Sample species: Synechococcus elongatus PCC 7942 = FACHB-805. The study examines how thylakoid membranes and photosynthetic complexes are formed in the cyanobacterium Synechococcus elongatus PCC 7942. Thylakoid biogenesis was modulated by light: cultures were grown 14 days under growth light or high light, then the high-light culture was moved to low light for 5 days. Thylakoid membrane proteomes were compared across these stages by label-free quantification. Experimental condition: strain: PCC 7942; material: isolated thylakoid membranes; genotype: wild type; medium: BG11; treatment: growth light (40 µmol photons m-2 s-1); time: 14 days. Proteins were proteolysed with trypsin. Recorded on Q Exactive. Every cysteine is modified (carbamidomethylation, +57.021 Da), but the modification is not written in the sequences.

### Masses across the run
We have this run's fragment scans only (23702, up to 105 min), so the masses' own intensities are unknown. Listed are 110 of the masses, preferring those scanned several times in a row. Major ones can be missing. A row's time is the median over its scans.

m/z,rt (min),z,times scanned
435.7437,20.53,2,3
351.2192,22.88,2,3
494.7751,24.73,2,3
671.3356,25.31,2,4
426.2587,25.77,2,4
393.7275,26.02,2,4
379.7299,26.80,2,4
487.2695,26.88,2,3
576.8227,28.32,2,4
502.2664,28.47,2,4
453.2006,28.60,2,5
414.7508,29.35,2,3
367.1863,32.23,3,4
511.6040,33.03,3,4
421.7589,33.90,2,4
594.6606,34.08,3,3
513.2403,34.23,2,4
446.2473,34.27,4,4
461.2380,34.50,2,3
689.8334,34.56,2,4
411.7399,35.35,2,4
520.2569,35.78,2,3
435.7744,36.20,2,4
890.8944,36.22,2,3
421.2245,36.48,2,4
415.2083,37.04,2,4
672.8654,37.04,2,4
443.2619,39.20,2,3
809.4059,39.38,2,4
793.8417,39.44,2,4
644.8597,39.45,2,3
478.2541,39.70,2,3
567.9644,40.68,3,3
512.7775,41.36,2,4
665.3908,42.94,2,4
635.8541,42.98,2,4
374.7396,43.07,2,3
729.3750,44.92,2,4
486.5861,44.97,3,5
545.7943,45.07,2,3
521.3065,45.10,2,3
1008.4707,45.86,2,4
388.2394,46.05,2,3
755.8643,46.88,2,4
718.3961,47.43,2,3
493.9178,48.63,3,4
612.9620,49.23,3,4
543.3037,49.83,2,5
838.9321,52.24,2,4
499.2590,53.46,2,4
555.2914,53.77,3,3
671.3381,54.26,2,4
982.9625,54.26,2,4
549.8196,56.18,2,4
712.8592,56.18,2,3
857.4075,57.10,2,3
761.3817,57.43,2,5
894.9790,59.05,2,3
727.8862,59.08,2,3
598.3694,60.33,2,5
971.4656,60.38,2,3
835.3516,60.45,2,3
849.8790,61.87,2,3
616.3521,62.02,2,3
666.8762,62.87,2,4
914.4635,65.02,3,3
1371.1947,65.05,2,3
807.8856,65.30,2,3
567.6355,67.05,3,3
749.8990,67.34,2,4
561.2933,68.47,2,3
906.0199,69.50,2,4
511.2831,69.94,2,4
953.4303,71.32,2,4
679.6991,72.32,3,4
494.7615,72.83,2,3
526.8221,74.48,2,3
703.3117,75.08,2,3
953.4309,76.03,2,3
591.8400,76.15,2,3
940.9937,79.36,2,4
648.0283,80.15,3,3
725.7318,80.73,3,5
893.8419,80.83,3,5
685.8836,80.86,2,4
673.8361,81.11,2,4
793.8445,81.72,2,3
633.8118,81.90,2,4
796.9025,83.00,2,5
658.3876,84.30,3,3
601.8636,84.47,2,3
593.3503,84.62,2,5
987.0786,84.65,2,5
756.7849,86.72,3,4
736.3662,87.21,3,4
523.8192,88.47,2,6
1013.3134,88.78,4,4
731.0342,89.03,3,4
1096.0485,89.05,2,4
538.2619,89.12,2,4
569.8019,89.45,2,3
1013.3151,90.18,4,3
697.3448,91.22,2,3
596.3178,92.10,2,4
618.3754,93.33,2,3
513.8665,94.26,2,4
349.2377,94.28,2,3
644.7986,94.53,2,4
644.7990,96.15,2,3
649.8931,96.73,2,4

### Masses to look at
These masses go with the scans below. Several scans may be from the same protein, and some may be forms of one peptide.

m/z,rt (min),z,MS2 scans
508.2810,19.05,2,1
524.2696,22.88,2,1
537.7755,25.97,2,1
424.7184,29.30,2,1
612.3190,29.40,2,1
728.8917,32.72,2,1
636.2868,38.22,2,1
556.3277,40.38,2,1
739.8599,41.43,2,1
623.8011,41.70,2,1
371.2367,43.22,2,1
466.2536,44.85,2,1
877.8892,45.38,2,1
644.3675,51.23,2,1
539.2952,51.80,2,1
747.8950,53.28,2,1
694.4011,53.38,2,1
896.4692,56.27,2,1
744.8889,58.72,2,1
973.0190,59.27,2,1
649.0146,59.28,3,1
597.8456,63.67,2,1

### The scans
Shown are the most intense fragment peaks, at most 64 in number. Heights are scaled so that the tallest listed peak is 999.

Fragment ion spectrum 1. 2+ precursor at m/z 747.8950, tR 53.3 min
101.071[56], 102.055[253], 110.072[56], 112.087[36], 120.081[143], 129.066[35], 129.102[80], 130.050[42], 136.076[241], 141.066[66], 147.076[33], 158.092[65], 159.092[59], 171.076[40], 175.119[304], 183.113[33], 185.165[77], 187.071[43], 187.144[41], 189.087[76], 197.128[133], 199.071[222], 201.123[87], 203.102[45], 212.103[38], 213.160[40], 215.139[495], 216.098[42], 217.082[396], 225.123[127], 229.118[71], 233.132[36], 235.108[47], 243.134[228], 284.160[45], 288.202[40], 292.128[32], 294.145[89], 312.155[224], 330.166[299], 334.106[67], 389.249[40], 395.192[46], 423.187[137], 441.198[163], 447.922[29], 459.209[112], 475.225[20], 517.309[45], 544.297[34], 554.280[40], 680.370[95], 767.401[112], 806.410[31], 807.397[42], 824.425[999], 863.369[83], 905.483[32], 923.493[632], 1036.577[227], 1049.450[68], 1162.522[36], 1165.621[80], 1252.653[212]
Leading candidate: ELSELVGSYQTLR
ID confidence: very high
Assigned peaks:
101.071[56] = imm. Q, 102.055[253] = a1, 110.072[56] = ?, 112.087[36] = imm. R-NH3, 120.081[143] = ?, 129.066[35] = ?, 129.102[80] = ?, 130.050[42] = ?, 136.076[241] = imm. Y, 141.066[66] = ?, 147.076[33] = ?, 158.092[65] = y1-NH3, 159.092[59] = ?, 171.076[40] = ?, 175.119[304] = y1, 183.113[33] = internal LS-H2O, 185.165[77] = internal LV-CO, 187.071[43] = ?, 187.144[41] = ?, 189.087[76] = internal SE-CO, 197.128[133] = ?, 199.071[222] = internal SE-H2O, 201.123[87] = internal LS, 203.102[45] = ?, 212.103[38] = ?, 213.160[40] = internal LV, 215.139[495] = a2, 216.098[42] = ?, 217.082[396] = internal SE, 225.123[127] = b2-H2O, 229.118[71] = ?, 233.132[36] = ?, 235.108[47] = ?, 243.134[228] = b2, 284.160[45] = ?, 288.202[40] = y2, 292.128[32] = internal YQ, 294.145[89] = ?, 312.155[224] = b3-H2O, 330.166[299] = b3, 334.106[67] = ?, 389.249[40] = y3, 395.192[46] = ?, 423.187[137] = ?, 441.198[163] = b4-H2O, 447.922[29] = ?, 459.209[112] = b4, 475.225[20] = ?, 517.309[45] = y4, 544.297[34] = ?, 554.280[40] = b5-H2O, 680.370[95] = y5, 767.401[112] = y6, 806.410[31] = y7-H2O, 807.397[42] = y7-NH3, 824.425[999] = y7, 863.369[83] = ?, 905.483[32] = y8-H2O, 923.493[632] = y8, 1036.577[227] = y9, 1049.450[68] = ?, 1162.522[36] = ?, 1165.621[80] = y10, 1252.653[212] = y11

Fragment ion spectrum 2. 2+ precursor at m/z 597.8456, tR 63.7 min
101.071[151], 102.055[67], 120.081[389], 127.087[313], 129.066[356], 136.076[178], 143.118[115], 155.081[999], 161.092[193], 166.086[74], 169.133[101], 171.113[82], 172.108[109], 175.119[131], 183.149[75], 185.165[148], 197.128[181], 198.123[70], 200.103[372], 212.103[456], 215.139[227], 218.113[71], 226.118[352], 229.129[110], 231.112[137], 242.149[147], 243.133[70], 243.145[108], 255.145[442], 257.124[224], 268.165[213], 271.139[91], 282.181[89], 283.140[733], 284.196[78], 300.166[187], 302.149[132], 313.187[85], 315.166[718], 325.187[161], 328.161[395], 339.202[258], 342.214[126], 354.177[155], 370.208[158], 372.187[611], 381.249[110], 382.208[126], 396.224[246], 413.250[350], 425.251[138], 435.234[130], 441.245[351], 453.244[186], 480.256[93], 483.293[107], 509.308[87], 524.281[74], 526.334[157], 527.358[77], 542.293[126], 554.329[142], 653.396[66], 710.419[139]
Leading candidate: AGAAGILVGIGPGAA
ID confidence: very high
Assigned peaks:
101.071[151] = a2, 102.055[67] = ?, 120.081[389] = ?, 127.087[313] = ?, 129.066[356] = b2, 136.076[178] = ?, 143.118[115] = ?, 155.081[999] = ?, 161.092[193] = y2, 166.086[74] = ?, 169.133[101] = ?, 171.113[82] = ?, 172.108[109] = a3, 175.119[131] = ?, 183.149[75] = ?, 185.165[148] = ?, 197.128[181] = ?, 198.123[70] = ?, 200.103[372] = b3, 212.103[456] = internal GPG, 215.139[227] = ?, 218.113[71] = y3, 226.118[352] = internal PGA, 229.129[110] = ?, 231.112[137] = ?, 242.149[147] = internal AGI, 243.133[70] = ?, 243.145[108] = a4, 255.145[442] = ?, 257.124[224] = internal GAAG, 268.165[213] = internal IGP, 271.139[91] = b4, 282.181[89] = ?, 283.140[733] = internal GPGA, 284.196[78] = internal GIL, 300.166[187] = a5, 302.149[132] = ?, 313.187[85] = internal AAGI, 315.166[718] = y4, 325.187[161] = internal GIGP, 328.161[395] = b5, 339.202[258] = ?, 342.214[126] = ?, 354.177[155] = ?, 370.208[158] = ?, 372.187[611] = y5, 381.249[110] = ?, 382.208[126] = ?, 396.224[246] = ?, 413.250[350] = a6, 425.251[138] = ?, 435.234[130] = ?, 441.245[351] = b6, 453.244[186] = ?, 480.256[93] = ?, 483.293[107] = ?, 509.308[87] = ?, 524.281[74] = ?, 526.334[157] = a7, 527.358[77] = ?, 542.293[126] = y7, 554.329[142] = b7, 653.396[66] = b8, 710.419[139] = b9

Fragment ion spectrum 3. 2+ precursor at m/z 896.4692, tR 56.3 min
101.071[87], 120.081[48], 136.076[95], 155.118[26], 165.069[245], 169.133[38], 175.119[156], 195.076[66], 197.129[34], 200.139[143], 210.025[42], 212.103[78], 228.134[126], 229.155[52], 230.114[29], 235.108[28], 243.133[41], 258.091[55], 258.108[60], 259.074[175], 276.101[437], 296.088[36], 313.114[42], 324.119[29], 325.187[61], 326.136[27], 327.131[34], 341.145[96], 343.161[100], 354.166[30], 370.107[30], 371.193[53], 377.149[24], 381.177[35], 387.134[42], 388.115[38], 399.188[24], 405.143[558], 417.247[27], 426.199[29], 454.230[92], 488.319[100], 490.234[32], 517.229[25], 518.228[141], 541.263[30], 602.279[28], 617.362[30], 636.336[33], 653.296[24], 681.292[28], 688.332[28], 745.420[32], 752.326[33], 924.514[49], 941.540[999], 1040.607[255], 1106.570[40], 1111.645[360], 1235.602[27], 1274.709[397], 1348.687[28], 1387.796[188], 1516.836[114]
Leading candidate: M(+15.99)QELYAVPVQESLIR
ID confidence: very high
Assigned peaks:
101.071[87] = imm. Q, 120.081[48] = ?, 136.076[95] = imm. Y, 155.118[26] = ?, 165.069[245] = ?, 169.133[38] = internal VP-CO, 175.119[156] = y1, 195.076[66] = ?, 197.129[34] = internal VP, 200.139[143] = internal VQ-CO, 210.025[42] = ?, 212.103[78] = b2-CH4SO, 228.134[126] = internal VQ, 229.155[52] = ?, 230.114[29] = internal QE-CO, 235.108[28] = internal YA, 243.133[41] = internal EL, 258.091[55] = b2-H2O, 258.108[60] = internal QE, 259.074[175] = b2-NH3, 276.101[437] = b2, 296.088[36] = ?, 313.114[42] = ?, 324.119[29] = ?, 325.187[61] = internal PVQ, 326.136[27] = ?, 327.131[34] = ?, 341.145[96] = b3-CH4SO, 343.161[100] = ?, 354.166[30] = ?, 370.107[30] = ?, 371.193[53] = internal QEL, 377.149[24] = a3, 381.177[35] = ?, 387.134[42] = b3-H2O, 388.115[38] = b3-NH3, 399.188[24] = ?, 405.143[558] = b3, 417.247[27] = ?, 426.199[29] = ?, 454.230[92] = b4-CH4SO, 488.319[100] = y4, 490.234[32] = a4, 517.229[25] = ?, 518.228[141] = b4, 541.263[30] = internal PVQES, 602.279[28] = ?, 617.362[30] = y5, 636.336[33] = ?, 653.296[24] = a5, 681.292[28] = b5, 688.332[28] = b6-CH4SO, 745.420[32] = y6, 752.326[33] = b6, 924.514[49] = y8-NH3, 941.540[999] = y8, 1040.607[255] = y9, 1106.570[40] = ?, 1111.645[360] = y10, 1235.602[27] = ?, 1274.709[397] = y11, 1348.687[28] = ?, 1387.796[188] = y12, 1516.836[114] = y13

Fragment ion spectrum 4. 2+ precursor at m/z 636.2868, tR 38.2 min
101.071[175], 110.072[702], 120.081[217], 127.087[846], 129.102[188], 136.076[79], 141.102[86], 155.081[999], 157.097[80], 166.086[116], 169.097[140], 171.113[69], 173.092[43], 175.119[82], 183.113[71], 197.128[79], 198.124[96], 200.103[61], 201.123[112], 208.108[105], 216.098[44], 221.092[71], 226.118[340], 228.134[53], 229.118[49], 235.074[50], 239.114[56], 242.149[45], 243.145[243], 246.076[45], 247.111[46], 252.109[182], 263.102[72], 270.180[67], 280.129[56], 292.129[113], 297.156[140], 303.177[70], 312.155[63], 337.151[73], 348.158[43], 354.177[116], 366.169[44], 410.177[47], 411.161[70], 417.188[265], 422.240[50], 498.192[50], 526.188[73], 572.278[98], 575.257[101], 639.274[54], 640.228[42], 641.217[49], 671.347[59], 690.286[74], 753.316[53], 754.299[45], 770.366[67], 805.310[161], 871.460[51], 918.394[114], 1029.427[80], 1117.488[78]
Leading candidate: GPAQLDDGTHNF
ID confidence: very high
Assigned peaks:
101.071[175] = imm. Q, 110.072[702] = imm. H, 120.081[217] = imm. F, 127.087[846] = a2, 129.102[188] = ?, 136.076[79] = ?, 141.102[86] = internal PA-CO, 155.081[999] = b2, 157.097[80] = ?, 166.086[116] = y1, 169.097[140] = internal PA, 171.113[69] = ?, 173.092[43] = ?, 175.119[82] = ?, 183.113[71] = ?, 197.128[79] = ?, 198.124[96] = a3, 200.103[61] = internal AQ, 201.123[112] = internal LD-CO, 208.108[105] = b3-H2O, 216.098[44] = ?, 221.092[71] = ?, 226.118[340] = b3, 228.134[53] = ?, 229.118[49] = internal LD, 235.074[50] = ?, 239.114[56] = internal TH, 242.149[45] = internal QL, 243.145[243] = ?, 246.076[45] = ?, 247.111[46] = ?, 252.109[182] = internal HN, 263.102[72] = y2-NH3, 270.180[67] = ?, 280.129[56] = y2, 292.129[113] = ?, 297.156[140] = internal PAQ, 303.177[70] = ?, 312.155[63] = ?, 337.151[73] = b4-NH3, 348.158[43] = ?, 354.177[116] = b4, 366.169[44] = ?, 410.177[47] = internal GTHN, 411.161[70] = internal DGTH, 417.188[265] = y3, 422.240[50] = ?, 498.192[50] = ?, 526.188[73] = ?, 572.278[98] = ?, 575.257[101] = y5, 639.274[54] = ?, 640.228[42] = ?, 641.217[49] = ?, 671.347[59] = ?, 690.286[74] = y6, 753.316[53] = ?, 754.299[45] = ?, 770.366[67] = ?, 805.310[161] = y7, 871.460[51] = ?, 918.394[114] = y8, 1029.427[80] = y9-NH3, 1117.488[78] = y10

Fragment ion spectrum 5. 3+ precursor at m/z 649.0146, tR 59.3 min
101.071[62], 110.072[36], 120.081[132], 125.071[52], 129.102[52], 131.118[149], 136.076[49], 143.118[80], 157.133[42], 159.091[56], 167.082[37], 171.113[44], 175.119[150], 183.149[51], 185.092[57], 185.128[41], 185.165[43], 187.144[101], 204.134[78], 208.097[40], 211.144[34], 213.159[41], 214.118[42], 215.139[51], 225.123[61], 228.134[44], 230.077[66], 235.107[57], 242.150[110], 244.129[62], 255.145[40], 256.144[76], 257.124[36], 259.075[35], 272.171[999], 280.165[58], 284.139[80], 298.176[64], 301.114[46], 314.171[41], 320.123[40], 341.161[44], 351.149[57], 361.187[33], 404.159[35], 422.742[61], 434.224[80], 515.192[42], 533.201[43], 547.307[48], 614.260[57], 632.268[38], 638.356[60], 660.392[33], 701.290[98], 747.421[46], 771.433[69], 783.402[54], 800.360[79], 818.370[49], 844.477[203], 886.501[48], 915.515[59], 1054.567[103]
Leading candidate: EM(+15.99)QQVSVVIAPSLLTEGK
ID confidence: very high
Assigned peaks:
101.071[62] = imm. Q, 110.072[36] = ?, 120.081[132] = ?, 125.071[52] = ?, 129.102[52] = y1-H2O, 131.118[149] = ?, 136.076[49] = ?, 143.118[80] = ?, 157.133[42] = ?, 159.091[56] = ?, 167.082[37] = ?, 171.113[44] = ?, 175.119[150] = ?, 183.149[51] = ?, 185.092[57] = ?, 185.128[41] = ?, 185.165[43] = ?, 187.144[101] = ?, 204.134[78] = y2, 208.097[40] = ?, 211.144[34] = ?, 213.159[41] = ?, 214.118[42] = ?, 215.139[51] = ?, 225.123[61] = ?, 228.134[44] = ?, 230.077[66] = ?, 235.107[57] = ?, 242.150[110] = ?, 244.129[62] = ?, 255.145[40] = ?, 256.144[76] = ?, 257.124[36] = ?, 259.075[35] = b2-H2O, 272.171[999] = ?, 280.165[58] = internal PSL-H2O, 284.139[80] = ?, 298.176[64] = internal PSL, 301.114[46] = ?, 314.171[41] = ?, 320.123[40] = ?, 341.161[44] = ?, 351.149[57] = ?, 361.187[33] = ?, 404.159[35] = internal M(+15.99)QQ, 422.742[61] = y8++, 434.224[80] = y4, 515.192[42] = b4-H2O, 533.201[43] = b4, 547.307[48] = y5, 614.260[57] = b5-H2O, 632.268[38] = b5, 638.356[60] = ?, 660.392[33] = y6, 701.290[98] = b6-H2O, 747.421[46] = y7, 771.433[69] = ?, 783.402[54] = ?, 800.360[79] = b7-H2O, 818.370[49] = b7, 844.477[203] = y8, 886.501[48] = ?, 915.515[59] = y9, 1054.567[103] = ?

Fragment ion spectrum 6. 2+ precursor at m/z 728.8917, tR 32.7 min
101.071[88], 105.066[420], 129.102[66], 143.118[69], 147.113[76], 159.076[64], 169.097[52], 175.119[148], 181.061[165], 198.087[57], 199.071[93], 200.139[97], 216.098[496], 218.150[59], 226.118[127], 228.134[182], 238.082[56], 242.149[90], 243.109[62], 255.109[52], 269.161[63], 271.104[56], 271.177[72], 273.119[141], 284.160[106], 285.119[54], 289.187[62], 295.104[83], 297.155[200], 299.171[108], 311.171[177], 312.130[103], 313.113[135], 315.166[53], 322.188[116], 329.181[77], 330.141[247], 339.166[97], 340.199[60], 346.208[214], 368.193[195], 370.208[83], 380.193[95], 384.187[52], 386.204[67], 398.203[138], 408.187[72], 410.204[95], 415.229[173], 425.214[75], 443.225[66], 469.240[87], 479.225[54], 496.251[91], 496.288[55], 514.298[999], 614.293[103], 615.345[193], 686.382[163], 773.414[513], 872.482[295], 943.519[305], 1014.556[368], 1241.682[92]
Leading candidate: SQGGIAAVSATPAGAAK
ID confidence: very high
Assigned peaks:
101.071[88] = imm. Q, 105.066[420] = ?, 129.102[66] = y1-H2O, 143.118[69] = ?, 147.113[76] = y1, 159.076[64] = internal SA, 169.097[52] = internal PA, 175.119[148] = ?, 181.061[165] = ?, 198.087[57] = b2-H2O, 199.071[93] = b2-NH3, 200.139[97] = y2-H2O, 216.098[496] = b2, 218.150[59] = y2, 226.118[127] = internal PAG, 228.134[182] = internal GGI, 238.082[56] = ?, 242.149[90] = internal GIA, 243.109[62] = internal QGG, 255.109[52] = b3-H2O, 269.161[63] = ?, 271.104[56] = ?, 271.177[72] = y3-H2O, 273.119[141] = b3, 284.160[106] = ?, 285.119[54] = ?, 289.187[62] = y3, 295.104[83] = ?, 297.155[200] = internal PAGA, 299.171[108] = internal GGIA, 311.171[177] = ?, 312.130[103] = b4-H2O, 313.113[135] = b4-NH3, 315.166[53] = ?, 322.188[116] = ?, 329.181[77] = y4-NH3, 330.141[247] = b4, 339.166[97] = ?, 340.199[60] = ?, 346.208[214] = y4, 368.193[195] = internal PAGAA, 370.208[83] = ?, 380.193[95] = ?, 384.187[52] = ?, 386.204[67] = ?, 398.203[138] = ?, 408.187[72] = ?, 410.204[95] = ?, 415.229[173] = a5, 425.214[75] = b5-H2O, 443.225[66] = b5, 469.240[87] = ?, 479.225[54] = ?, 496.251[91] = b6-H2O, 496.288[55] = ?, 514.298[999] = y6, 614.293[103] = ?, 615.345[193] = y7, 686.382[163] = y8, 773.414[513] = y9, 872.482[295] = y10, 943.519[305] = y11, 1014.556[368] = y12, 1241.682[92] = y15

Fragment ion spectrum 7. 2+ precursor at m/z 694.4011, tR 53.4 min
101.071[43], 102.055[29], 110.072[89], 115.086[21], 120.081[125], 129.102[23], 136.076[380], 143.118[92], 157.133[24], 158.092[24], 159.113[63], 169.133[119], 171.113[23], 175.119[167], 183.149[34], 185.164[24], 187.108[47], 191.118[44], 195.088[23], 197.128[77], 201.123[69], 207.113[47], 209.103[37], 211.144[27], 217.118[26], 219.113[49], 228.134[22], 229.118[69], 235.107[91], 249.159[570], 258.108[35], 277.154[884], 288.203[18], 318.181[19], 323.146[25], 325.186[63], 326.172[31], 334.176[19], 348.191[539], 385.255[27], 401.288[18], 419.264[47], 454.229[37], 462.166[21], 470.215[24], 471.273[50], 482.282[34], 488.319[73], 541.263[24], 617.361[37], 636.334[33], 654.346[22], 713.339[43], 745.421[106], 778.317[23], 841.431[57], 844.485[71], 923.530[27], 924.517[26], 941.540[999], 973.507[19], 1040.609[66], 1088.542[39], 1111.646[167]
Against scan 3, this peptide measures about 404.14 Da lighter. Recurring here: scan 3's y1, y4, y5, y6, y8, y9 and y10. Moved by the same mass: scan 3's b5 to 277.154 (b2 here), b6 to 348.191 (b3 here).
Leading candidate: LYAVPVQESLIR
ID confidence: very high
Assigned peaks:
101.071[43] = imm. Q, 102.055[29] = imm. E, 110.072[89] = ?, 115.086[21] = ?, 120.081[125] = ?, 129.102[23] = ?, 136.076[380] = imm. Y, 143.118[92] = internal AV-CO, 157.133[24] = ?, 158.092[24] = y1-NH3, 159.113[63] = ?, 169.133[119] = internal VP-CO, 171.113[23] = internal AV, 175.119[167] = y1, 183.149[34] = ?, 185.164[24] = ?, 187.108[47] = ?, 191.118[44] = ?, 195.088[23] = ?, 197.128[77] = internal VP, 201.123[69] = internal SL, 207.113[47] = internal YA-CO, 209.103[37] = ?, 211.144[27] = ?, 217.118[26] = ?, 219.113[49] = ?, 228.134[22] = internal VQ, 229.118[69] = ?, 235.107[91] = internal YA, 249.159[570] = a2, 258.108[35] = internal QE, 277.154[884] = b2, 288.203[18] = y2, 318.181[19] = ?, 323.146[25] = ?, 325.186[63] = internal PVQ, 326.172[31] = ?, 334.176[19] = internal YAV, 348.191[539] = b3, 385.255[27] = ?, 401.288[18] = y3, 419.264[47] = ?, 454.229[37] = internal PVQE, 462.166[21] = ?, 470.215[24] = ?, 471.273[50] = y8++, 482.282[34] = ?, 488.319[73] = y4, 541.263[24] = internal PVQES, 617.361[37] = y5, 636.334[33] = ?, 654.346[22] = internal PVQESL, 713.339[43] = ?, 745.421[106] = y6, 778.317[23] = ?, 841.431[57] = ?, 844.485[71] = y7, 923.530[27] = y8-H2O, 924.517[26] = y8-NH3, 941.540[999] = y8, 973.507[19] = ?, 1040.609[66] = y9, 1088.542[39] = ?, 1111.646[167] = y10

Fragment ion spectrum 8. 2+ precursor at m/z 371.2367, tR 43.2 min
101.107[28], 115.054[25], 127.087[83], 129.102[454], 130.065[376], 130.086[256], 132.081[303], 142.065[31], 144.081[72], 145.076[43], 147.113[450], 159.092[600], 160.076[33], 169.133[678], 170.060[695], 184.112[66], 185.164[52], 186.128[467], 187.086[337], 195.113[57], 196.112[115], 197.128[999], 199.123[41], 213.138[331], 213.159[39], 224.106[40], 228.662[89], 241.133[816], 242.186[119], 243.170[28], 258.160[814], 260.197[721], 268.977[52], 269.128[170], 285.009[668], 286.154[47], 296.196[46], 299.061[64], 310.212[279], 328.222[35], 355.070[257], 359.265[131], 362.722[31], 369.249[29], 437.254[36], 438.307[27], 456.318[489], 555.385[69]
Leading candidate: unknown

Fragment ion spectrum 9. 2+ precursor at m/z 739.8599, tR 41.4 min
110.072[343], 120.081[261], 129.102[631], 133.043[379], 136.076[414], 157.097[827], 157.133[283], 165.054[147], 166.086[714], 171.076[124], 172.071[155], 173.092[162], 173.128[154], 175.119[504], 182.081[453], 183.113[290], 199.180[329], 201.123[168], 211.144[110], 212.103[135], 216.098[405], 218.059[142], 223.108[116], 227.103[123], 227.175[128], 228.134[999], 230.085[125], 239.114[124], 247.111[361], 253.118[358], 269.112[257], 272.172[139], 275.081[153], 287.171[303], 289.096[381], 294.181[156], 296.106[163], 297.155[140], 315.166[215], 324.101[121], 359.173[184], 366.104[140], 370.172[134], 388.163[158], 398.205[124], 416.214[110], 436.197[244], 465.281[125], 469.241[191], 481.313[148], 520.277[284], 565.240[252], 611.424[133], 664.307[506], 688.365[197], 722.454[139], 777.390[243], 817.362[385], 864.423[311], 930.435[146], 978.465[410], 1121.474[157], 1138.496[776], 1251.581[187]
Leading candidate: GVAICNSIVETCR
ID confidence: very high
Assigned peaks:
110.072[343] = ?, 120.081[261] = ?, 129.102[631] = a2, 133.043[379] = imm. C(cam), 136.076[414] = ?, 157.097[827] = b2, 157.133[283] = ?, 165.054[147] = ?, 166.086[714] = ?, 171.076[124] = ?, 172.071[155] = ?, 173.092[162] = ?, 173.128[154] = ?, 175.119[504] = y1, 182.081[453] = ?, 183.113[290] = ?, 199.180[329] = ?, 201.123[168] = ?, 211.144[110] = ?, 212.103[135] = ?, 216.098[405] = ?, 218.059[142] = ?, 223.108[116] = ?, 227.103[123] = ?, 227.175[128] = ?, 228.134[999] = b3, 230.085[125] = ?, 239.114[124] = ?, 247.111[361] = ?, 253.118[358] = ?, 269.112[257] = ?, 272.172[139] = ?, 275.081[153] = ?, 287.171[303] = ?, 289.096[381] = ?, 294.181[156] = ?, 296.106[163] = ?, 297.155[140] = internal NSI-H2O, 315.166[215] = internal NSI, 324.101[121] = ?, 359.173[184] = ?, 366.104[140] = ?, 370.172[134] = ?, 388.163[158] = internal ICN, 398.205[124] = ?, 416.214[110] = ?, 436.197[244] = y3, 465.281[125] = ?, 469.241[191] = ?, 481.313[148] = ?, 520.277[284] = ?, 565.240[252] = y4, 611.424[133] = ?, 664.307[506] = y5, 688.365[197] = ?, 722.454[139] = ?, 777.390[243] = y6, 817.362[385] = ?, 864.423[311] = y7, 930.435[146] = ?, 978.465[410] = y8, 1121.474[157] = y9-NH3, 1138.496[776] = y9, 1251.581[187] = y10

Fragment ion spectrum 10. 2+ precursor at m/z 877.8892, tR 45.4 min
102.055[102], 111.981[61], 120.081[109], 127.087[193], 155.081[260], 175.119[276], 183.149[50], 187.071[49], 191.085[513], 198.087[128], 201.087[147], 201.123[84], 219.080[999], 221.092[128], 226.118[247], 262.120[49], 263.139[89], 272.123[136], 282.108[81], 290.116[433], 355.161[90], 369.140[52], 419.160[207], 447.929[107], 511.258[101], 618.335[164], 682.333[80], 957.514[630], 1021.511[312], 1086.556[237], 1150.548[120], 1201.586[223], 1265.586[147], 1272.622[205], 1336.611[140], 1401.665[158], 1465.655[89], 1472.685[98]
Leading candidate: M(+15.99)AAEADEPLEM(+15.99)NFVR
ID confidence: very high
Assigned peaks:
102.055[102] = imm. E, 111.981[61] = ?, 120.081[109] = imm. F, 127.087[193] = ?, 155.081[260] = b2-CH4SO, 175.119[276] = y1, 183.149[50] = ?, 187.071[49] = internal AD, 191.085[513] = a2, 198.087[128] = ?, 201.087[147] = internal AE, 201.123[84] = ?, 219.080[999] = b2, 221.092[128] = ?, 226.118[247] = b3-CH4SO, 262.120[49] = a3, 263.139[89] = ?, 272.123[136] = internal AAE, 282.108[81] = ?, 290.116[433] = b3, 355.161[90] = b4-CH4SO, 369.140[52] = ?, 419.160[207] = b4, 447.929[107] = ?, 511.258[101] = y8++, 618.335[164] = y5-CH4SO, 682.333[80] = y5, 957.514[630] = y8-CH4SO, 1021.511[312] = y8, 1086.556[237] = y9-CH4SO, 1150.548[120] = y9, 1201.586[223] = y10-CH4SO, 1265.586[147] = y10, 1272.622[205] = y11-CH4SO, 1336.611[140] = y11, 1401.665[158] = y12-CH4SO, 1465.655[89] = y12, 1472.685[98] = ?

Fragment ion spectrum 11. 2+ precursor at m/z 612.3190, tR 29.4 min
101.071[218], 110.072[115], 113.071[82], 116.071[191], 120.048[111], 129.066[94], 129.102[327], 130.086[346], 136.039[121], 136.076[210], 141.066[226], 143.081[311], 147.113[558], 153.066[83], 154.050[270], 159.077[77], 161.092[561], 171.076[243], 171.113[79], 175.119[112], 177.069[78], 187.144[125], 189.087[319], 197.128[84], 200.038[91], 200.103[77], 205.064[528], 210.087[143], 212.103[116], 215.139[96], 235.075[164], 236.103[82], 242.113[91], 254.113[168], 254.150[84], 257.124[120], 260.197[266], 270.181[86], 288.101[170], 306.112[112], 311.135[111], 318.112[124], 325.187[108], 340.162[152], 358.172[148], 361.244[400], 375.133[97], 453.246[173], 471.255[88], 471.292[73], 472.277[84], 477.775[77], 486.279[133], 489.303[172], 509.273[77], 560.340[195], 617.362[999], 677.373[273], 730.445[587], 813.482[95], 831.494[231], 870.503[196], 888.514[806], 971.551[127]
Leading candidate: TSM(+15.99)GTLGAQTLK
ID confidence: very high
Assigned peaks:
101.071[218] = imm. Q, 110.072[115] = ?, 113.071[82] = ?, 116.071[191] = ?, 120.048[111] = ?, 129.066[94] = internal GA, 129.102[327] = y1-H2O, 130.086[346] = y1-NH3, 136.039[121] = ?, 136.076[210] = ?, 141.066[226] = internal GT-H2O, 143.081[311] = ?, 147.113[558] = y1, 153.066[83] = ?, 154.050[270] = ?, 159.077[77] = internal GT, 161.092[561] = a2, 171.076[243] = b2-H2O, 171.113[79] = internal LG, 175.119[112] = ?, 177.069[78] = internal M(+15.99)G-CO, 187.144[125] = internal TL-CO, 189.087[319] = b2, 197.128[84] = internal TL-H2O, 200.038[91] = ?, 200.103[77] = internal AQ, 205.064[528] = internal M(+15.99)G, 210.087[143] = ?, 212.103[116] = ?, 215.139[96] = internal TL, 235.075[164] = internal SM(+15.99), 236.103[82] = ?, 242.113[91] = ?, 254.113[168] = ?, 254.150[84] = ?, 257.124[120] = internal GAQ, 260.197[266] = y2, 270.181[86] = ?, 288.101[170] = internal M(+15.99)GT-H2O, 306.112[112] = internal M(+15.99)GT, 311.135[111] = ?, 318.112[124] = b3-H2O, 325.187[108] = ?, 340.162[152] = ?, 358.172[148] = internal GAQT, 361.244[400] = y3, 375.133[97] = b4-H2O, 453.246[173] = ?, 471.255[88] = ?, 471.292[73] = y4-H2O, 472.277[84] = y4-NH3, 477.775[77] = ?, 486.279[133] = ?, 489.303[172] = y4, 509.273[77] = y10-H2O++, 560.340[195] = y5, 617.362[999] = y6, 677.373[273] = ?, 730.445[587] = y7, 813.482[95] = y8-H2O, 831.494[231] = y8, 870.503[196] = y9-H2O, 888.514[806] = y9, 971.551[127] = y10-CH4SO

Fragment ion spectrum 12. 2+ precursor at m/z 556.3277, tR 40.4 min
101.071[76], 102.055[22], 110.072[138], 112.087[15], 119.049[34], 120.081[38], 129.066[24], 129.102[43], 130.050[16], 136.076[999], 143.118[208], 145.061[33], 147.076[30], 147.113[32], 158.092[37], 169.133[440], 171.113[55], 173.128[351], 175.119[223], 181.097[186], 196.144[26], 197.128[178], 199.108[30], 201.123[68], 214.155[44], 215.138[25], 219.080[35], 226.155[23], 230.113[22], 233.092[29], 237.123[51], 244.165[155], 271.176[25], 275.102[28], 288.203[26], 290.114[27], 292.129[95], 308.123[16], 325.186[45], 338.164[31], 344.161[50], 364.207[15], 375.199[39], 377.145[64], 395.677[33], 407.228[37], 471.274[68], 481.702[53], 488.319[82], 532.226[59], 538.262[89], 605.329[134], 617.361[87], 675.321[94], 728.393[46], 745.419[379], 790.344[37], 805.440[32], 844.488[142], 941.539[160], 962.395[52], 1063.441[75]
Compared with scan 7, this peptide measures about 276.15 Da lighter. Shared peaks include that scan's y1, y2, y4, y5, y6, y7, y8 and y8++.
Leading candidate: AVPVQESLIR
ID confidence: very high
Assigned peaks:
101.071[76] = imm. Q, 102.055[22] = imm. E, 110.072[138] = ?, 112.087[15] = imm. R-NH3, 119.049[34] = ?, 120.081[38] = ?, 129.066[24] = ?, 129.102[43] = ?, 130.050[16] = ?, 136.076[999] = ?, 143.118[208] = a2, 145.061[33] = ?, 147.076[30] = ?, 147.113[32] = ?, 158.092[37] = y1-NH3, 169.133[440] = ?, 171.113[55] = b2, 173.128[351] = ?, 175.119[223] = y1, 181.097[186] = ?, 196.144[26] = ?, 197.128[178] = ?, 199.108[30] = ?, 201.123[68] = ?, 214.155[44] = ?, 215.138[25] = ?, 219.080[35] = ?, 226.155[23] = ?, 230.113[22] = ?, 233.092[29] = ?, 237.123[51] = ?, 244.165[155] = ?, 271.176[25] = y2-NH3, 275.102[28] = ?, 288.203[26] = y2, 290.114[27] = ?, 292.129[95] = ?, 308.123[16] = ?, 325.186[45] = internal PVQ, 338.164[31] = ?, 344.161[50] = ?, 364.207[15] = y6-H2O++, 375.199[39] = ?, 377.145[64] = ?, 395.677[33] = ?, 407.228[37] = ?, 471.274[68] = y8++, 481.702[53] = ?, 488.319[82] = y4, 532.226[59] = ?, 538.262[89] = ?, 605.329[134] = ?, 617.361[87] = y5, 675.321[94] = ?, 728.393[46] = y6-NH3, 745.419[379] = y6, 790.344[37] = ?, 805.440[32] = ?, 844.488[142] = y7, 941.539[160] = y8, 962.395[52] = ?, 1063.441[75] = ?

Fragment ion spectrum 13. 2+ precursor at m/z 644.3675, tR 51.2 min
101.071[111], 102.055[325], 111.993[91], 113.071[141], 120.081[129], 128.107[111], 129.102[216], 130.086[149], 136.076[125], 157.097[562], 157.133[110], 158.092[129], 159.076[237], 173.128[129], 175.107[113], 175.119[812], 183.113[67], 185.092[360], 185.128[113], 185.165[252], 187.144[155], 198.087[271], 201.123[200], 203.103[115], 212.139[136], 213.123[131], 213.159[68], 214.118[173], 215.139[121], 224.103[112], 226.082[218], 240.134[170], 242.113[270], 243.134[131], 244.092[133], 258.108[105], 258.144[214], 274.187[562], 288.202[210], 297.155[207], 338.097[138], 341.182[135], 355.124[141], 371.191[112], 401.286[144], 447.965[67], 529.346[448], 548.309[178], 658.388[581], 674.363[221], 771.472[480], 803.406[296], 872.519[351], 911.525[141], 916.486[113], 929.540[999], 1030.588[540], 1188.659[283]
Leading candidate: VGTTGTLEQILR
ID confidence: very high
Assigned peaks:
101.071[111] = imm. Q, 102.055[325] = imm. E, 111.993[91] = ?, 113.071[141] = ?, 120.081[129] = ?, 128.107[111] = ?, 129.102[216] = a2, 130.086[149] = ?, 136.076[125] = ?, 157.097[562] = b2, 157.133[110] = ?, 158.092[129] = y1-NH3, 159.076[237] = internal GT, 173.128[129] = ?, 175.107[113] = internal TT-CO, 175.119[812] = y1, 183.113[67] = ?, 185.092[360] = internal TT-H2O, 185.128[113] = ?, 185.165[252] = ?, 187.144[155] = internal TL-CO, 198.087[271] = ?, 201.123[200] = ?, 203.103[115] = internal TT, 212.139[136] = ?, 213.123[131] = ?, 213.159[68] = ?, 214.118[173] = ?, 215.139[121] = internal TL, 224.103[112] = ?, 226.082[218] = ?, 240.134[170] = b3-H2O, 242.113[270] = ?, 243.134[131] = internal LE, 244.092[133] = ?, 258.108[105] = internal EQ, 258.144[214] = b3, 274.187[562] = ?, 288.202[210] = y2, 297.155[207] = ?, 338.097[138] = ?, 341.182[135] = b4-H2O, 355.124[141] = ?, 371.191[112] = internal LEQ, 401.286[144] = y3, 447.965[67] = ?, 529.346[448] = y4, 548.309[178] = ?, 658.388[581] = y5, 674.363[221] = ?, 771.472[480] = y6, 803.406[296] = ?, 872.519[351] = y7, 911.525[141] = y8-H2O, 916.486[113] = ?, 929.540[999] = y8, 1030.588[540] = y9, 1188.659[283] = y11

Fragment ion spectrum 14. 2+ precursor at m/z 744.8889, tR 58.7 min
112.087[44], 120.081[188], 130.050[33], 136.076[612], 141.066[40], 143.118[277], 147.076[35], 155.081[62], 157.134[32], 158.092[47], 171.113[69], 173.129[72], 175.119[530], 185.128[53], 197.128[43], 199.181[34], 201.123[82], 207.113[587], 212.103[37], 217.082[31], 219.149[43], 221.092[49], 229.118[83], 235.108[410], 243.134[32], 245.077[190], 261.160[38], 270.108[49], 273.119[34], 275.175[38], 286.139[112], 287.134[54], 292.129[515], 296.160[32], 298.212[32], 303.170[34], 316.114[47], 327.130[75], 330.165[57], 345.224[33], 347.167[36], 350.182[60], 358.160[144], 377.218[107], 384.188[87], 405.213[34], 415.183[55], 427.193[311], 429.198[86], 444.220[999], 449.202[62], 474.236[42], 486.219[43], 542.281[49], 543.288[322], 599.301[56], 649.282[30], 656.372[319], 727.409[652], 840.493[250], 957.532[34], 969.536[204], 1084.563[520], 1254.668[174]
Leading candidate: AYGIDEIALVPGDR
ID confidence: very high
Assigned peaks:
112.087[44] = imm. R-NH3, 120.081[188] = ?, 130.050[33] = ?, 136.076[612] = imm. Y, 141.066[40] = ?, 143.118[277] = internal GI-CO, 147.076[35] = ?, 155.081[62] = internal PG, 157.134[32] = internal IA-CO, 158.092[47] = y1-NH3, 171.113[69] = internal GI, 173.129[72] = ?, 175.119[530] = y1, 185.128[53] = internal IA, 197.128[43] = internal VP, 199.181[34] = ?, 201.123[82] = internal ID-CO, 207.113[587] = a2, 212.103[37] = ?, 217.082[31] = internal DE-CO, 219.149[43] = ?, 221.092[49] = internal YG, 229.118[83] = internal ID, 235.108[410] = b2, 243.134[32] = internal EI, 245.077[190] = internal DE, 261.160[38] = ?, 270.108[49] = internal PGD, 273.119[34] = y2-NH3, 275.175[38] = ?, 286.139[112] = internal GID, 287.134[54] = ?, 292.129[515] = b3, 296.160[32] = ?, 298.212[32] = internal IAL, 303.170[34] = ?, 316.114[47] = ?, 327.130[75] = ?, 330.165[57] = ?, 345.224[33] = ?, 347.167[36] = y3, 350.182[60] = ?, 358.160[144] = internal IDE, 377.218[107] = a4, 384.188[87] = ?, 405.213[34] = b4, 415.183[55] = internal GIDE, 427.193[311] = y4-NH3, 429.198[86] = internal DEIA, 444.220[999] = y4, 449.202[62] = internal YGID, 474.236[42] = ?, 486.219[43] = ?, 542.281[49] = ?, 543.288[322] = y5, 599.301[56] = ?, 649.282[30] = b6, 656.372[319] = y6, 727.409[652] = y7, 840.493[250] = y8, 957.532[34] = ?, 969.536[204] = y9, 1084.563[520] = y10, 1254.668[174] = y12

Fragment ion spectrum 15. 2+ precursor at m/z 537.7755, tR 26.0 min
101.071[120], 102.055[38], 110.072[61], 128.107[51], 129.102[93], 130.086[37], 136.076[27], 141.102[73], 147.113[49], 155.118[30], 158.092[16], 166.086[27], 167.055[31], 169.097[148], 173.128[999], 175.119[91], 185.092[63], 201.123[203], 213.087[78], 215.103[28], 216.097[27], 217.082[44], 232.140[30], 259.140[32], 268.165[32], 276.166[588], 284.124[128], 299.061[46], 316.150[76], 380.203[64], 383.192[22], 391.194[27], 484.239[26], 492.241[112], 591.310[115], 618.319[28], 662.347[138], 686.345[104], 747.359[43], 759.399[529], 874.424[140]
Leading candidate: TVDPAVTDTR
ID confidence: very high
Assigned peaks:
101.071[120] = ?, 102.055[38] = ?, 110.072[61] = ?, 128.107[51] = ?, 129.102[93] = ?, 130.086[37] = ?, 136.076[27] = ?, 141.102[73] = internal PA-CO, 147.113[49] = ?, 155.118[30] = ?, 158.092[16] = y1-NH3, 166.086[27] = ?, 167.055[31] = ?, 169.097[148] = internal PA, 173.128[999] = a2, 175.119[91] = y1, 185.092[63] = internal DP-CO, 201.123[203] = b2, 213.087[78] = internal DP, 215.103[28] = internal VD, 216.097[27] = ?, 217.082[44] = internal TD, 232.140[30] = ?, 259.140[32] = y2-NH3, 268.165[32] = internal PAV, 276.166[588] = y2, 284.124[128] = internal DPA, 299.061[46] = ?, 316.150[76] = b3, 380.203[64] = y7++, 383.192[22] = internal VDPA, 391.194[27] = y3, 484.239[26] = b5, 492.241[112] = y4, 591.310[115] = y5, 618.319[28] = ?, 662.347[138] = y6, 686.345[104] = ?, 747.359[43] = ?, 759.399[529] = y7, 874.424[140] = y8

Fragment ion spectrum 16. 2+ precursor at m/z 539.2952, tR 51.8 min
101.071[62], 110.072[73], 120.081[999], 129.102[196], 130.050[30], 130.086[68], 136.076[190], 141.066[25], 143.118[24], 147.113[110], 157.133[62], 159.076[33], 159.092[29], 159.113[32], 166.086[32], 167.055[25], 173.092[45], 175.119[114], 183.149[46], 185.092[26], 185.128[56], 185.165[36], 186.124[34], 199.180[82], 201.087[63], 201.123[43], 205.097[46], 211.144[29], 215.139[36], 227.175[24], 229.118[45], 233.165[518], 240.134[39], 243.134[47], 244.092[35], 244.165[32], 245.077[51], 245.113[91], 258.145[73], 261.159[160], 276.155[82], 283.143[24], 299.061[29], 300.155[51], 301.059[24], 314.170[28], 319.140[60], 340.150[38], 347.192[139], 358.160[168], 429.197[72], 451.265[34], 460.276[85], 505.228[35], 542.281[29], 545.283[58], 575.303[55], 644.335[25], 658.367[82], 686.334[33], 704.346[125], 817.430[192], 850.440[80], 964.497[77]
Leading candidate: IFIEDLAEK
ID confidence: very high
Assigned peaks:
101.071[62] = ?, 110.072[73] = ?, 120.081[999] = imm. F, 129.102[196] = y1-H2O, 130.050[30] = ?, 130.086[68] = y1-NH3, 136.076[190] = ?, 141.066[25] = ?, 143.118[24] = ?, 147.113[110] = y1, 157.133[62] = internal LA-CO, 159.076[33] = ?, 159.092[29] = ?, 159.113[32] = ?, 166.086[32] = ?, 167.055[25] = ?, 173.092[45] = internal AE-CO, 175.119[114] = ?, 183.149[46] = ?, 185.092[26] = ?, 185.128[56] = internal LA, 185.165[36] = ?, 186.124[34] = ?, 199.180[82] = ?, 201.087[63] = internal AE, 201.123[43] = internal DL-CO, 205.097[46] = ?, 211.144[29] = ?, 215.139[36] = internal IE-CO, 227.175[24] = ?, 229.118[45] = internal DL, 233.165[518] = a2, 240.134[39] = ?, 243.134[47] = internal IE, 244.092[35] = ?, 244.165[32] = ?, 245.077[51] = internal ED, 245.113[91] = ?, 258.145[73] = y2-H2O, 261.159[160] = b2, 276.155[82] = y2, 283.143[24] = ?, 299.061[29] = ?, 300.155[51] = internal DLA, 301.059[24] = ?, 314.170[28] = internal LAE, 319.140[60] = ?, 340.150[38] = internal IED-H2O, 347.192[139] = y3, 358.160[168] = internal IED, 429.197[72] = internal EDLA, 451.265[34] = ?, 460.276[85] = y4, 505.228[35] = internal FIED, 542.281[29] = ?, 545.283[58] = ?, 575.303[55] = y5, 644.335[25] = ?, 658.367[82] = ?, 686.334[33] = y6-H2O, 704.346[125] = y6, 817.430[192] = y7, 850.440[80] = ?, 964.497[77] = y8

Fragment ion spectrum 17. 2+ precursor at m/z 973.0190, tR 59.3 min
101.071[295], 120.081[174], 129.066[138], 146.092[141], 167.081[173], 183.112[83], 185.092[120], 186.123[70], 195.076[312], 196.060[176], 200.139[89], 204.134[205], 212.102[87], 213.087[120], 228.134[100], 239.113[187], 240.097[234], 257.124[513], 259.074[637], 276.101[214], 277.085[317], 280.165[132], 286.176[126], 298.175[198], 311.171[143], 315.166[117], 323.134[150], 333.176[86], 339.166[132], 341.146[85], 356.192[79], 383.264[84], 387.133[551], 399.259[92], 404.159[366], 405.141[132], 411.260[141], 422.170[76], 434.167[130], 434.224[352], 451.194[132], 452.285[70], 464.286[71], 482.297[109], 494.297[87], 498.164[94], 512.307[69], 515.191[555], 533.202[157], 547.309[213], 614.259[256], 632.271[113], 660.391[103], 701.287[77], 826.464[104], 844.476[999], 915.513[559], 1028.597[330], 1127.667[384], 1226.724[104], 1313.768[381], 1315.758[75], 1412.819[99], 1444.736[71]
The same neutral mass as scan 5, in a different charge state and at about the same time. Recurring here: that scan's b4, b5, y2, y4, y5, y6, y8 and y9.
Leading candidate: EM(+15.99)QQVSVVIAPSLLTEGK
ID confidence: very high
Assigned peaks:
101.071[295] = imm. Q, 120.081[174] = ?, 129.066[138] = ?, 146.092[141] = ?, 167.081[173] = internal PS-H2O, 183.112[83] = ?, 185.092[120] = internal PS, 186.123[70] = y2-H2O, 195.076[312] = ?, 196.060[176] = ?, 200.139[89] = internal QV-CO, 204.134[205] = y2, 212.102[87] = ?, 213.087[120] = b2-CH4SO, 228.134[100] = internal QV, 239.113[187] = ?, 240.097[234] = ?, 257.124[513] = internal QQ, 259.074[637] = b2-H2O, 276.101[214] = internal M(+15.99)Q, 277.085[317] = b2, 280.165[132] = internal PSL-H2O, 286.176[126] = internal VSV, 298.175[198] = internal PSL, 311.171[143] = ?, 315.166[117] = y3-H2O, 323.134[150] = ?, 333.176[86] = y3, 339.166[132] = ?, 341.146[85] = b3-CH4SO, 356.192[79] = internal QQV, 383.264[84] = internal VVIA, 387.133[551] = b3-H2O, 399.259[92] = internal SVVI, 404.159[366] = internal M(+15.99)QQ, 405.141[132] = b3, 411.260[141] = internal PSLL, 422.170[76] = ?, 434.167[130] = ?, 434.224[352] = y4, 451.194[132] = ?, 452.285[70] = ?, 464.286[71] = ?, 482.297[109] = ?, 494.297[87] = ?, 498.164[94] = ?, 512.307[69] = internal PSLLT, 515.191[555] = b4-H2O, 533.202[157] = b4, 547.309[213] = y5, 614.259[256] = b5-H2O, 632.271[113] = b5, 660.391[103] = y6, 701.287[77] = b6-H2O, 826.464[104] = y8-H2O, 844.476[999] = y8, 915.513[559] = y9, 1028.597[330] = y10, 1127.667[384] = y11, 1226.724[104] = y12, 1313.768[381] = y13, 1315.758[75] = ?, 1412.819[99] = ?, 1444.736[71] = ?

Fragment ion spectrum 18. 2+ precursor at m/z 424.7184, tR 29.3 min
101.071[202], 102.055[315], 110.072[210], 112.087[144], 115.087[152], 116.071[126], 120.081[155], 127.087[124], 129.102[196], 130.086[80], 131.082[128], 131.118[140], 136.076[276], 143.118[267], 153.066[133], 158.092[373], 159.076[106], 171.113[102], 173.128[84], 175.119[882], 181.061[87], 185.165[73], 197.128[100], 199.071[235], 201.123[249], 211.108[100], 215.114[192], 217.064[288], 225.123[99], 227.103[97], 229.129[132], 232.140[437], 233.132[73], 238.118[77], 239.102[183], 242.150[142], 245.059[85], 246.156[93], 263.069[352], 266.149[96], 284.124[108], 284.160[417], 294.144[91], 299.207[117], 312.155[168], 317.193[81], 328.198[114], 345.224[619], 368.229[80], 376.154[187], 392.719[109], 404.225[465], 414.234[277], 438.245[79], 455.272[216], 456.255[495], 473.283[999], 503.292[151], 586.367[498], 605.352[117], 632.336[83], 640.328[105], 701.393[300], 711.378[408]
Leading candidate: M(+15.99)DIQLGR
ID confidence: very high
Assigned peaks:
101.071[202] = imm. Q, 102.055[315] = ?, 110.072[210] = ?, 112.087[144] = imm. R-NH3, 115.087[152] = ?, 116.071[126] = ?, 120.081[155] = ?, 127.087[124] = ?, 129.102[196] = ?, 130.086[80] = ?, 131.082[128] = ?, 131.118[140] = ?, 136.076[276] = ?, 143.118[267] = internal LG-CO, 153.066[133] = ?, 158.092[373] = y1-NH3, 159.076[106] = ?, 171.113[102] = internal LG, 173.128[84] = ?, 175.119[882] = y1, 181.061[87] = ?, 185.165[73] = ?, 197.128[100] = ?, 199.071[235] = b2-CH4SO, 201.123[249] = ?, 211.108[100] = ?, 215.114[192] = y2-NH3, 217.064[288] = ?, 225.123[99] = ?, 227.103[97] = ?, 229.129[132] = ?, 232.140[437] = y2, 233.132[73] = ?, 238.118[77] = ?, 239.102[183] = ?, 242.150[142] = internal IQ, 245.059[85] = b2-H2O, 246.156[93] = ?, 263.069[352] = b2, 266.149[96] = ?, 284.124[108] = ?, 284.160[417] = ?, 294.144[91] = ?, 299.207[117] = ?, 312.155[168] = b3-CH4SO, 317.193[81] = ?, 328.198[114] = y3-NH3, 345.224[619] = y3, 368.229[80] = ?, 376.154[187] = b3, 392.719[109] = parent-CH4SO++, 404.225[465] = ?, 414.234[277] = ?, 438.245[79] = ?, 455.272[216] = y4-H2O, 456.255[495] = y4-NH3, 473.283[999] = y4, 503.292[151] = ?, 586.367[498] = y5, 605.352[117] = ?, 632.336[83] = ?, 640.328[105] = ?, 701.393[300] = y6, 711.378[408] = ?

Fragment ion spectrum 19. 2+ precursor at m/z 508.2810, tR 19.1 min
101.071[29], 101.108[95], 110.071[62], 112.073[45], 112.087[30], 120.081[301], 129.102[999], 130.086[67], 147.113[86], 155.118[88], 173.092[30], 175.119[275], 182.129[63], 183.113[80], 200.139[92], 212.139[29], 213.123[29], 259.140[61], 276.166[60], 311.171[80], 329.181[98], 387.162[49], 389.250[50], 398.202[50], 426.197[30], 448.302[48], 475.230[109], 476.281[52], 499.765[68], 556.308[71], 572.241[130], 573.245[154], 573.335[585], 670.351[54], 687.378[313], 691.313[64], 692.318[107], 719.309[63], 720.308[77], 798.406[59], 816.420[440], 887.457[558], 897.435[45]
Leading candidate: KAEAGIAEAR
ID confidence: low
Assigned peaks:
101.071[29] = ?, 101.108[95] = a1, 110.071[62] = ?, 112.073[45] = ?, 112.087[30] = imm. R-NH3, 120.081[301] = ?, 129.102[999] = ?, 130.086[67] = ?, 147.113[86] = ?, 155.118[88] = ?, 173.092[30] = ?, 175.119[275] = y1, 182.129[63] = b2-H2O, 183.113[80] = b2-NH3, 200.139[92] = b2, 212.139[29] = ?, 213.123[29] = ?, 259.140[61] = ?, 276.166[60] = ?, 311.171[80] = b3-H2O, 329.181[98] = b3, 387.162[49] = ?, 389.250[50] = ?, 398.202[50] = ?, 426.197[30] = ?, 448.302[48] = ?, 475.230[109] = ?, 476.281[52] = ?, 499.765[68] = parent-NH3++, 556.308[71] = ?, 572.241[130] = ?, 573.245[154] = ?, 573.335[585] = ?, 670.351[54] = y7-NH3, 687.378[313] = y7, 691.313[64] = ?, 692.318[107] = ?, 719.309[63] = ?, 720.308[77] = ?, 798.406[59] = y8-H2O, 816.420[440] = y8, 887.457[558] = y9, 897.435[45] = ?

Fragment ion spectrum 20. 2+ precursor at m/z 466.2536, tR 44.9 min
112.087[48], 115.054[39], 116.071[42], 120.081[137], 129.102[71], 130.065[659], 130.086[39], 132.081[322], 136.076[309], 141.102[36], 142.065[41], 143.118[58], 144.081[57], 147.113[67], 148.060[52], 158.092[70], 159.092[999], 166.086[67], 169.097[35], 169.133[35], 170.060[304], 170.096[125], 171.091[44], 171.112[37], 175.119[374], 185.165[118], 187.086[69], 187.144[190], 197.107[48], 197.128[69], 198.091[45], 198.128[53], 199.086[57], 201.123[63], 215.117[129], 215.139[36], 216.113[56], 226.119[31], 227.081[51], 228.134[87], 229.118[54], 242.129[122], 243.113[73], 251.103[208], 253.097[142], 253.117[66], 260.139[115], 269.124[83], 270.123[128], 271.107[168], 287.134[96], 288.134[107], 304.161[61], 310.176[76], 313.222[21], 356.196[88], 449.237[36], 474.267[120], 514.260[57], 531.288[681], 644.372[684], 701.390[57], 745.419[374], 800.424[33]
Leading candidate: WTIGGIER
ID confidence: very high
Assigned peaks:
112.087[48] = imm. R-NH3, 115.054[39] = ?, 116.071[42] = ?, 120.081[137] = ?, 129.102[71] = ?, 130.065[659] = ?, 130.086[39] = ?, 132.081[322] = ?, 136.076[309] = ?, 141.102[36] = ?, 142.065[41] = ?, 143.118[58] = internal IG-CO, 144.081[57] = ?, 147.113[67] = ?, 148.060[52] = ?, 158.092[70] = y1-NH3, 159.092[999] = imm. W, 166.086[67] = ?, 169.097[35] = ?, 169.133[35] = ?, 170.060[304] = ?, 170.096[125] = ?, 171.091[44] = ?, 171.112[37] = internal IG, 175.119[374] = y1, 185.165[118] = ?, 187.086[69] = ?, 187.144[190] = internal TI-CO, 197.107[48] = ?, 197.128[69] = internal TI-H2O, 198.091[45] = ?, 198.128[53] = ?, 199.086[57] = ?, 201.123[63] = ?, 215.117[129] = ?, 215.139[36] = internal TI, 216.113[56] = ?, 226.119[31] = ?, 227.081[51] = ?, 228.134[87] = internal IGG, 229.118[54] = ?, 242.129[122] = ?, 243.113[73] = ?, 251.103[208] = ?, 253.097[142] = ?, 253.117[66] = ?, 260.139[115] = a2, 269.124[83] = ?, 270.123[128] = b2-H2O, 271.107[168] = ?, 287.134[96] = y2-NH3, 288.134[107] = b2, 304.161[61] = y2, 310.176[76] = ?, 313.222[21] = ?, 356.196[88] = ?, 449.237[36] = ?, 474.267[120] = y4, 514.260[57] = y5-NH3, 531.288[681] = y5, 644.372[684] = y6, 701.390[57] = ?, 745.419[374] = y7, 800.424[33] = ?

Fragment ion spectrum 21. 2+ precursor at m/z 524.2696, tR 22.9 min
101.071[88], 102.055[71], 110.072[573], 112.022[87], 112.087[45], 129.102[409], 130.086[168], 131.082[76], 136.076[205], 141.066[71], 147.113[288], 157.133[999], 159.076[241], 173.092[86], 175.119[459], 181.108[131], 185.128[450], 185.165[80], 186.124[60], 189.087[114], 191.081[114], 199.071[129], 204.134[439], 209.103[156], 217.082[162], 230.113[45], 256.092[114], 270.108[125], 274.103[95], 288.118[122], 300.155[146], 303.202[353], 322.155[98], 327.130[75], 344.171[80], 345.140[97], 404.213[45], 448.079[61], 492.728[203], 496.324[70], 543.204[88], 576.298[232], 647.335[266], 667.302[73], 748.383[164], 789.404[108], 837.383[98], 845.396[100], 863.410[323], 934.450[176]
Leading candidate: LADTAGSEVGK
ID confidence: very high
Assigned peaks:
101.071[88] = ?, 102.055[71] = imm. E, 110.072[573] = ?, 112.022[87] = ?, 112.087[45] = ?, 129.102[409] = y1-H2O, 130.086[168] = y1-NH3, 131.082[76] = ?, 136.076[205] = ?, 141.066[71] = ?, 147.113[288] = y1, 157.133[999] = a2, 159.076[241] = ?, 173.092[86] = internal TA, 175.119[459] = ?, 181.108[131] = ?, 185.128[450] = b2, 185.165[80] = ?, 186.124[60] = y2-H2O, 189.087[114] = internal DT-CO, 191.081[114] = ?, 199.071[129] = internal DT-H2O, 204.134[439] = y2, 209.103[156] = ?, 217.082[162] = internal DT, 230.113[45] = internal TAG, 256.092[114] = internal GSE-H2O, 270.108[125] = internal ADT-H2O, 274.103[95] = internal GSE, 288.118[122] = internal ADT, 300.155[146] = b3, 303.202[353] = y3, 322.155[98] = ?, 327.130[75] = ?, 344.171[80] = ?, 345.140[97] = internal DTAG, 404.213[45] = ?, 448.079[61] = ?, 492.728[203] = ?, 496.324[70] = ?, 543.204[88] = ?, 576.298[232] = y6, 647.335[266] = y7, 667.302[73] = ?, 748.383[164] = y8, 789.404[108] = ?, 837.383[98] = ?, 845.396[100] = y9-H2O, 863.410[323] = y9, 934.450[176] = y10

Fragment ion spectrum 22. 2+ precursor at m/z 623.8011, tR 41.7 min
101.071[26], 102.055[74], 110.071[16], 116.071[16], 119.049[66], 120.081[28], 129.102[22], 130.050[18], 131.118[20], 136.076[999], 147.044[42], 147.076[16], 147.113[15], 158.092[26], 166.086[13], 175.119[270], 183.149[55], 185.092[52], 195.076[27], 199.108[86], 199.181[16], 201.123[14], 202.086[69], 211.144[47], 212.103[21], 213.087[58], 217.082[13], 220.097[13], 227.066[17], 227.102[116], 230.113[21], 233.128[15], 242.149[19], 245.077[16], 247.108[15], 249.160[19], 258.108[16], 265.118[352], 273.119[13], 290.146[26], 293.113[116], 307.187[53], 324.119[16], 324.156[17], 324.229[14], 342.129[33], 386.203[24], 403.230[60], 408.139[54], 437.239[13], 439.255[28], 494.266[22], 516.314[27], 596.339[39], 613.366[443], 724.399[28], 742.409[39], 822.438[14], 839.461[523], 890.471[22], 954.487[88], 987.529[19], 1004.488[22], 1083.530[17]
Leading candidate: YEDPEPILDR
ID confidence: very high
Assigned peaks:
101.071[26] = ?, 102.055[74] = imm. E, 110.071[16] = ?, 116.071[16] = ?, 119.049[66] = ?, 120.081[28] = ?, 129.102[22] = ?, 130.050[18] = ?, 131.118[20] = ?, 136.076[999] = imm. Y, 147.044[42] = ?, 147.076[16] = ?, 147.113[15] = ?, 158.092[26] = y1-NH3, 166.086[13] = ?, 175.119[270] = y1, 183.149[55] = internal PI-CO, 185.092[52] = internal DP-CO, 195.076[27] = ?, 199.108[86] = internal PE-CO, 199.181[16] = ?, 201.123[14] = ?, 202.086[69] = ?, 211.144[47] = internal PI, 212.103[21] = ?, 213.087[58] = internal DP, 217.082[13] = internal ED-CO, 220.097[13] = ?, 227.066[17] = internal ED-H2O, 227.102[116] = internal PE, 230.113[21] = ?, 233.128[15] = ?, 242.149[19] = ?, 245.077[16] = internal ED, 247.108[15] = ?, 249.160[19] = ?, 258.108[16] = ?, 265.118[352] = a2, 273.119[13] = y2-NH3, 290.146[26] = y2, 293.113[116] = b2, 307.187[53] = y5++, 324.119[16] = internal EDP-H2O, 324.156[17] = internal PEP, 324.229[14] = internal PIL, 342.129[33] = internal EDP, 386.203[24] = y3-NH3, 403.230[60] = y3, 408.139[54] = b3, 437.239[13] = internal PEPI, 439.255[28] = internal PILD, 494.266[22] = ?, 516.314[27] = y4, 596.339[39] = y5-NH3, 613.366[443] = y5, 724.399[28] = y6-H2O, 742.409[39] = y6, 822.438[14] = y7-NH3, 839.461[523] = y7, 890.471[22] = ?, 954.487[88] = y8, 987.529[19] = ?, 1004.488[22] = ?, 1083.530[17] = y9

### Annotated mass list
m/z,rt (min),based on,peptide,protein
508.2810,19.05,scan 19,KAEAGIAEAR (uncertain),-
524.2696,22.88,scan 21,LADTAGSEVGK,TIGR00297 family protein (Q31RN0)
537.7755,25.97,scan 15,TVDPAVTDTR,IMP dehydrogenase related 2 (Q31M58)
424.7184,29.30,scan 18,M(+15.99)DIQLGR,IMP dehydrogenase related 2 (Q31M58)
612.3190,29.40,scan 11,TSM(+15.99)GTLGAQTLK,IMP dehydrogenase related 2 (Q31M58)
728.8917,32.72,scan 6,SQGGIAAVSATPAGAAK,IMP dehydrogenase related 2 (Q31M58)
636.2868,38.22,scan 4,GPAQLDDGTHNF,IMP dehydrogenase related 2 (Q31M58)
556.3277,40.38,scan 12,AVPVQESLIR,IMP dehydrogenase related 2 (Q31M58)
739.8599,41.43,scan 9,GVAICNSIVETCR,magnesium chelatase (Q31LA2)
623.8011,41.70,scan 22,YEDPEPILDR,IMP dehydrogenase related 2 (Q31M58)
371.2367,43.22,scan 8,unknown,-
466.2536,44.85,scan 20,WTIGGIER,IMP dehydrogenase related 2 (Q31M58)
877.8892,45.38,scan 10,M(+15.99)AAEADEPLEM(+15.99)NFVR,magnesium chelatase (Q31LA2)
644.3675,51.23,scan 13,VGTTGTLEQILR,IMP dehydrogenase related 2 (Q31M58)
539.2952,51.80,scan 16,IFIEDLAEK,magnesium chelatase (Q31LA2)
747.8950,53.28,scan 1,ELSELVGSYQTLR,magnesium chelatase (Q31LA2)
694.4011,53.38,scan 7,LYAVPVQESLIR,IMP dehydrogenase related 2 (Q31M58)
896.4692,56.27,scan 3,M(+15.99)QELYAVPVQESLIR,IMP dehydrogenase related 2 (Q31M58)
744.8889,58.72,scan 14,AYGIDEIALVPGDR,IMP dehydrogenase related 2 (Q31M58)
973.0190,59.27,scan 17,EM(+15.99)QQVSVVIAPSLLTEGK,IMP dehydrogenase related 2 (Q31M58)
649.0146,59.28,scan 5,EM(+15.99)QQVSVVIAPSLLTEGK,IMP dehydrogenase related 2 (Q31M58)
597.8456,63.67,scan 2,AGAAGILVGIGPGAA,IMP dehydrogenase related 2 (Q31M58)

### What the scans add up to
- Scans 1, 9, 10 and 16: 4 peptides of magnesium chelatase (Synpcc7942_2137, Q31LA2). These scans cover residues 111-119, 705-717, 722-734 and 1079-1093 of its 1351 residues.
- Scans 2, 3, 4, 5, 6, 7, 11, 12, 13, 14, 15, 17, 18, 20 and 22: 14 peptides of IMP dehydrogenase related 2 (Synpcc7942_1831, Q31M58). These scans cover residues 1-7, 14-45, 84-93, 106-120, 128-144, 207-221, 317-340 and 346-375 of its 387 residues.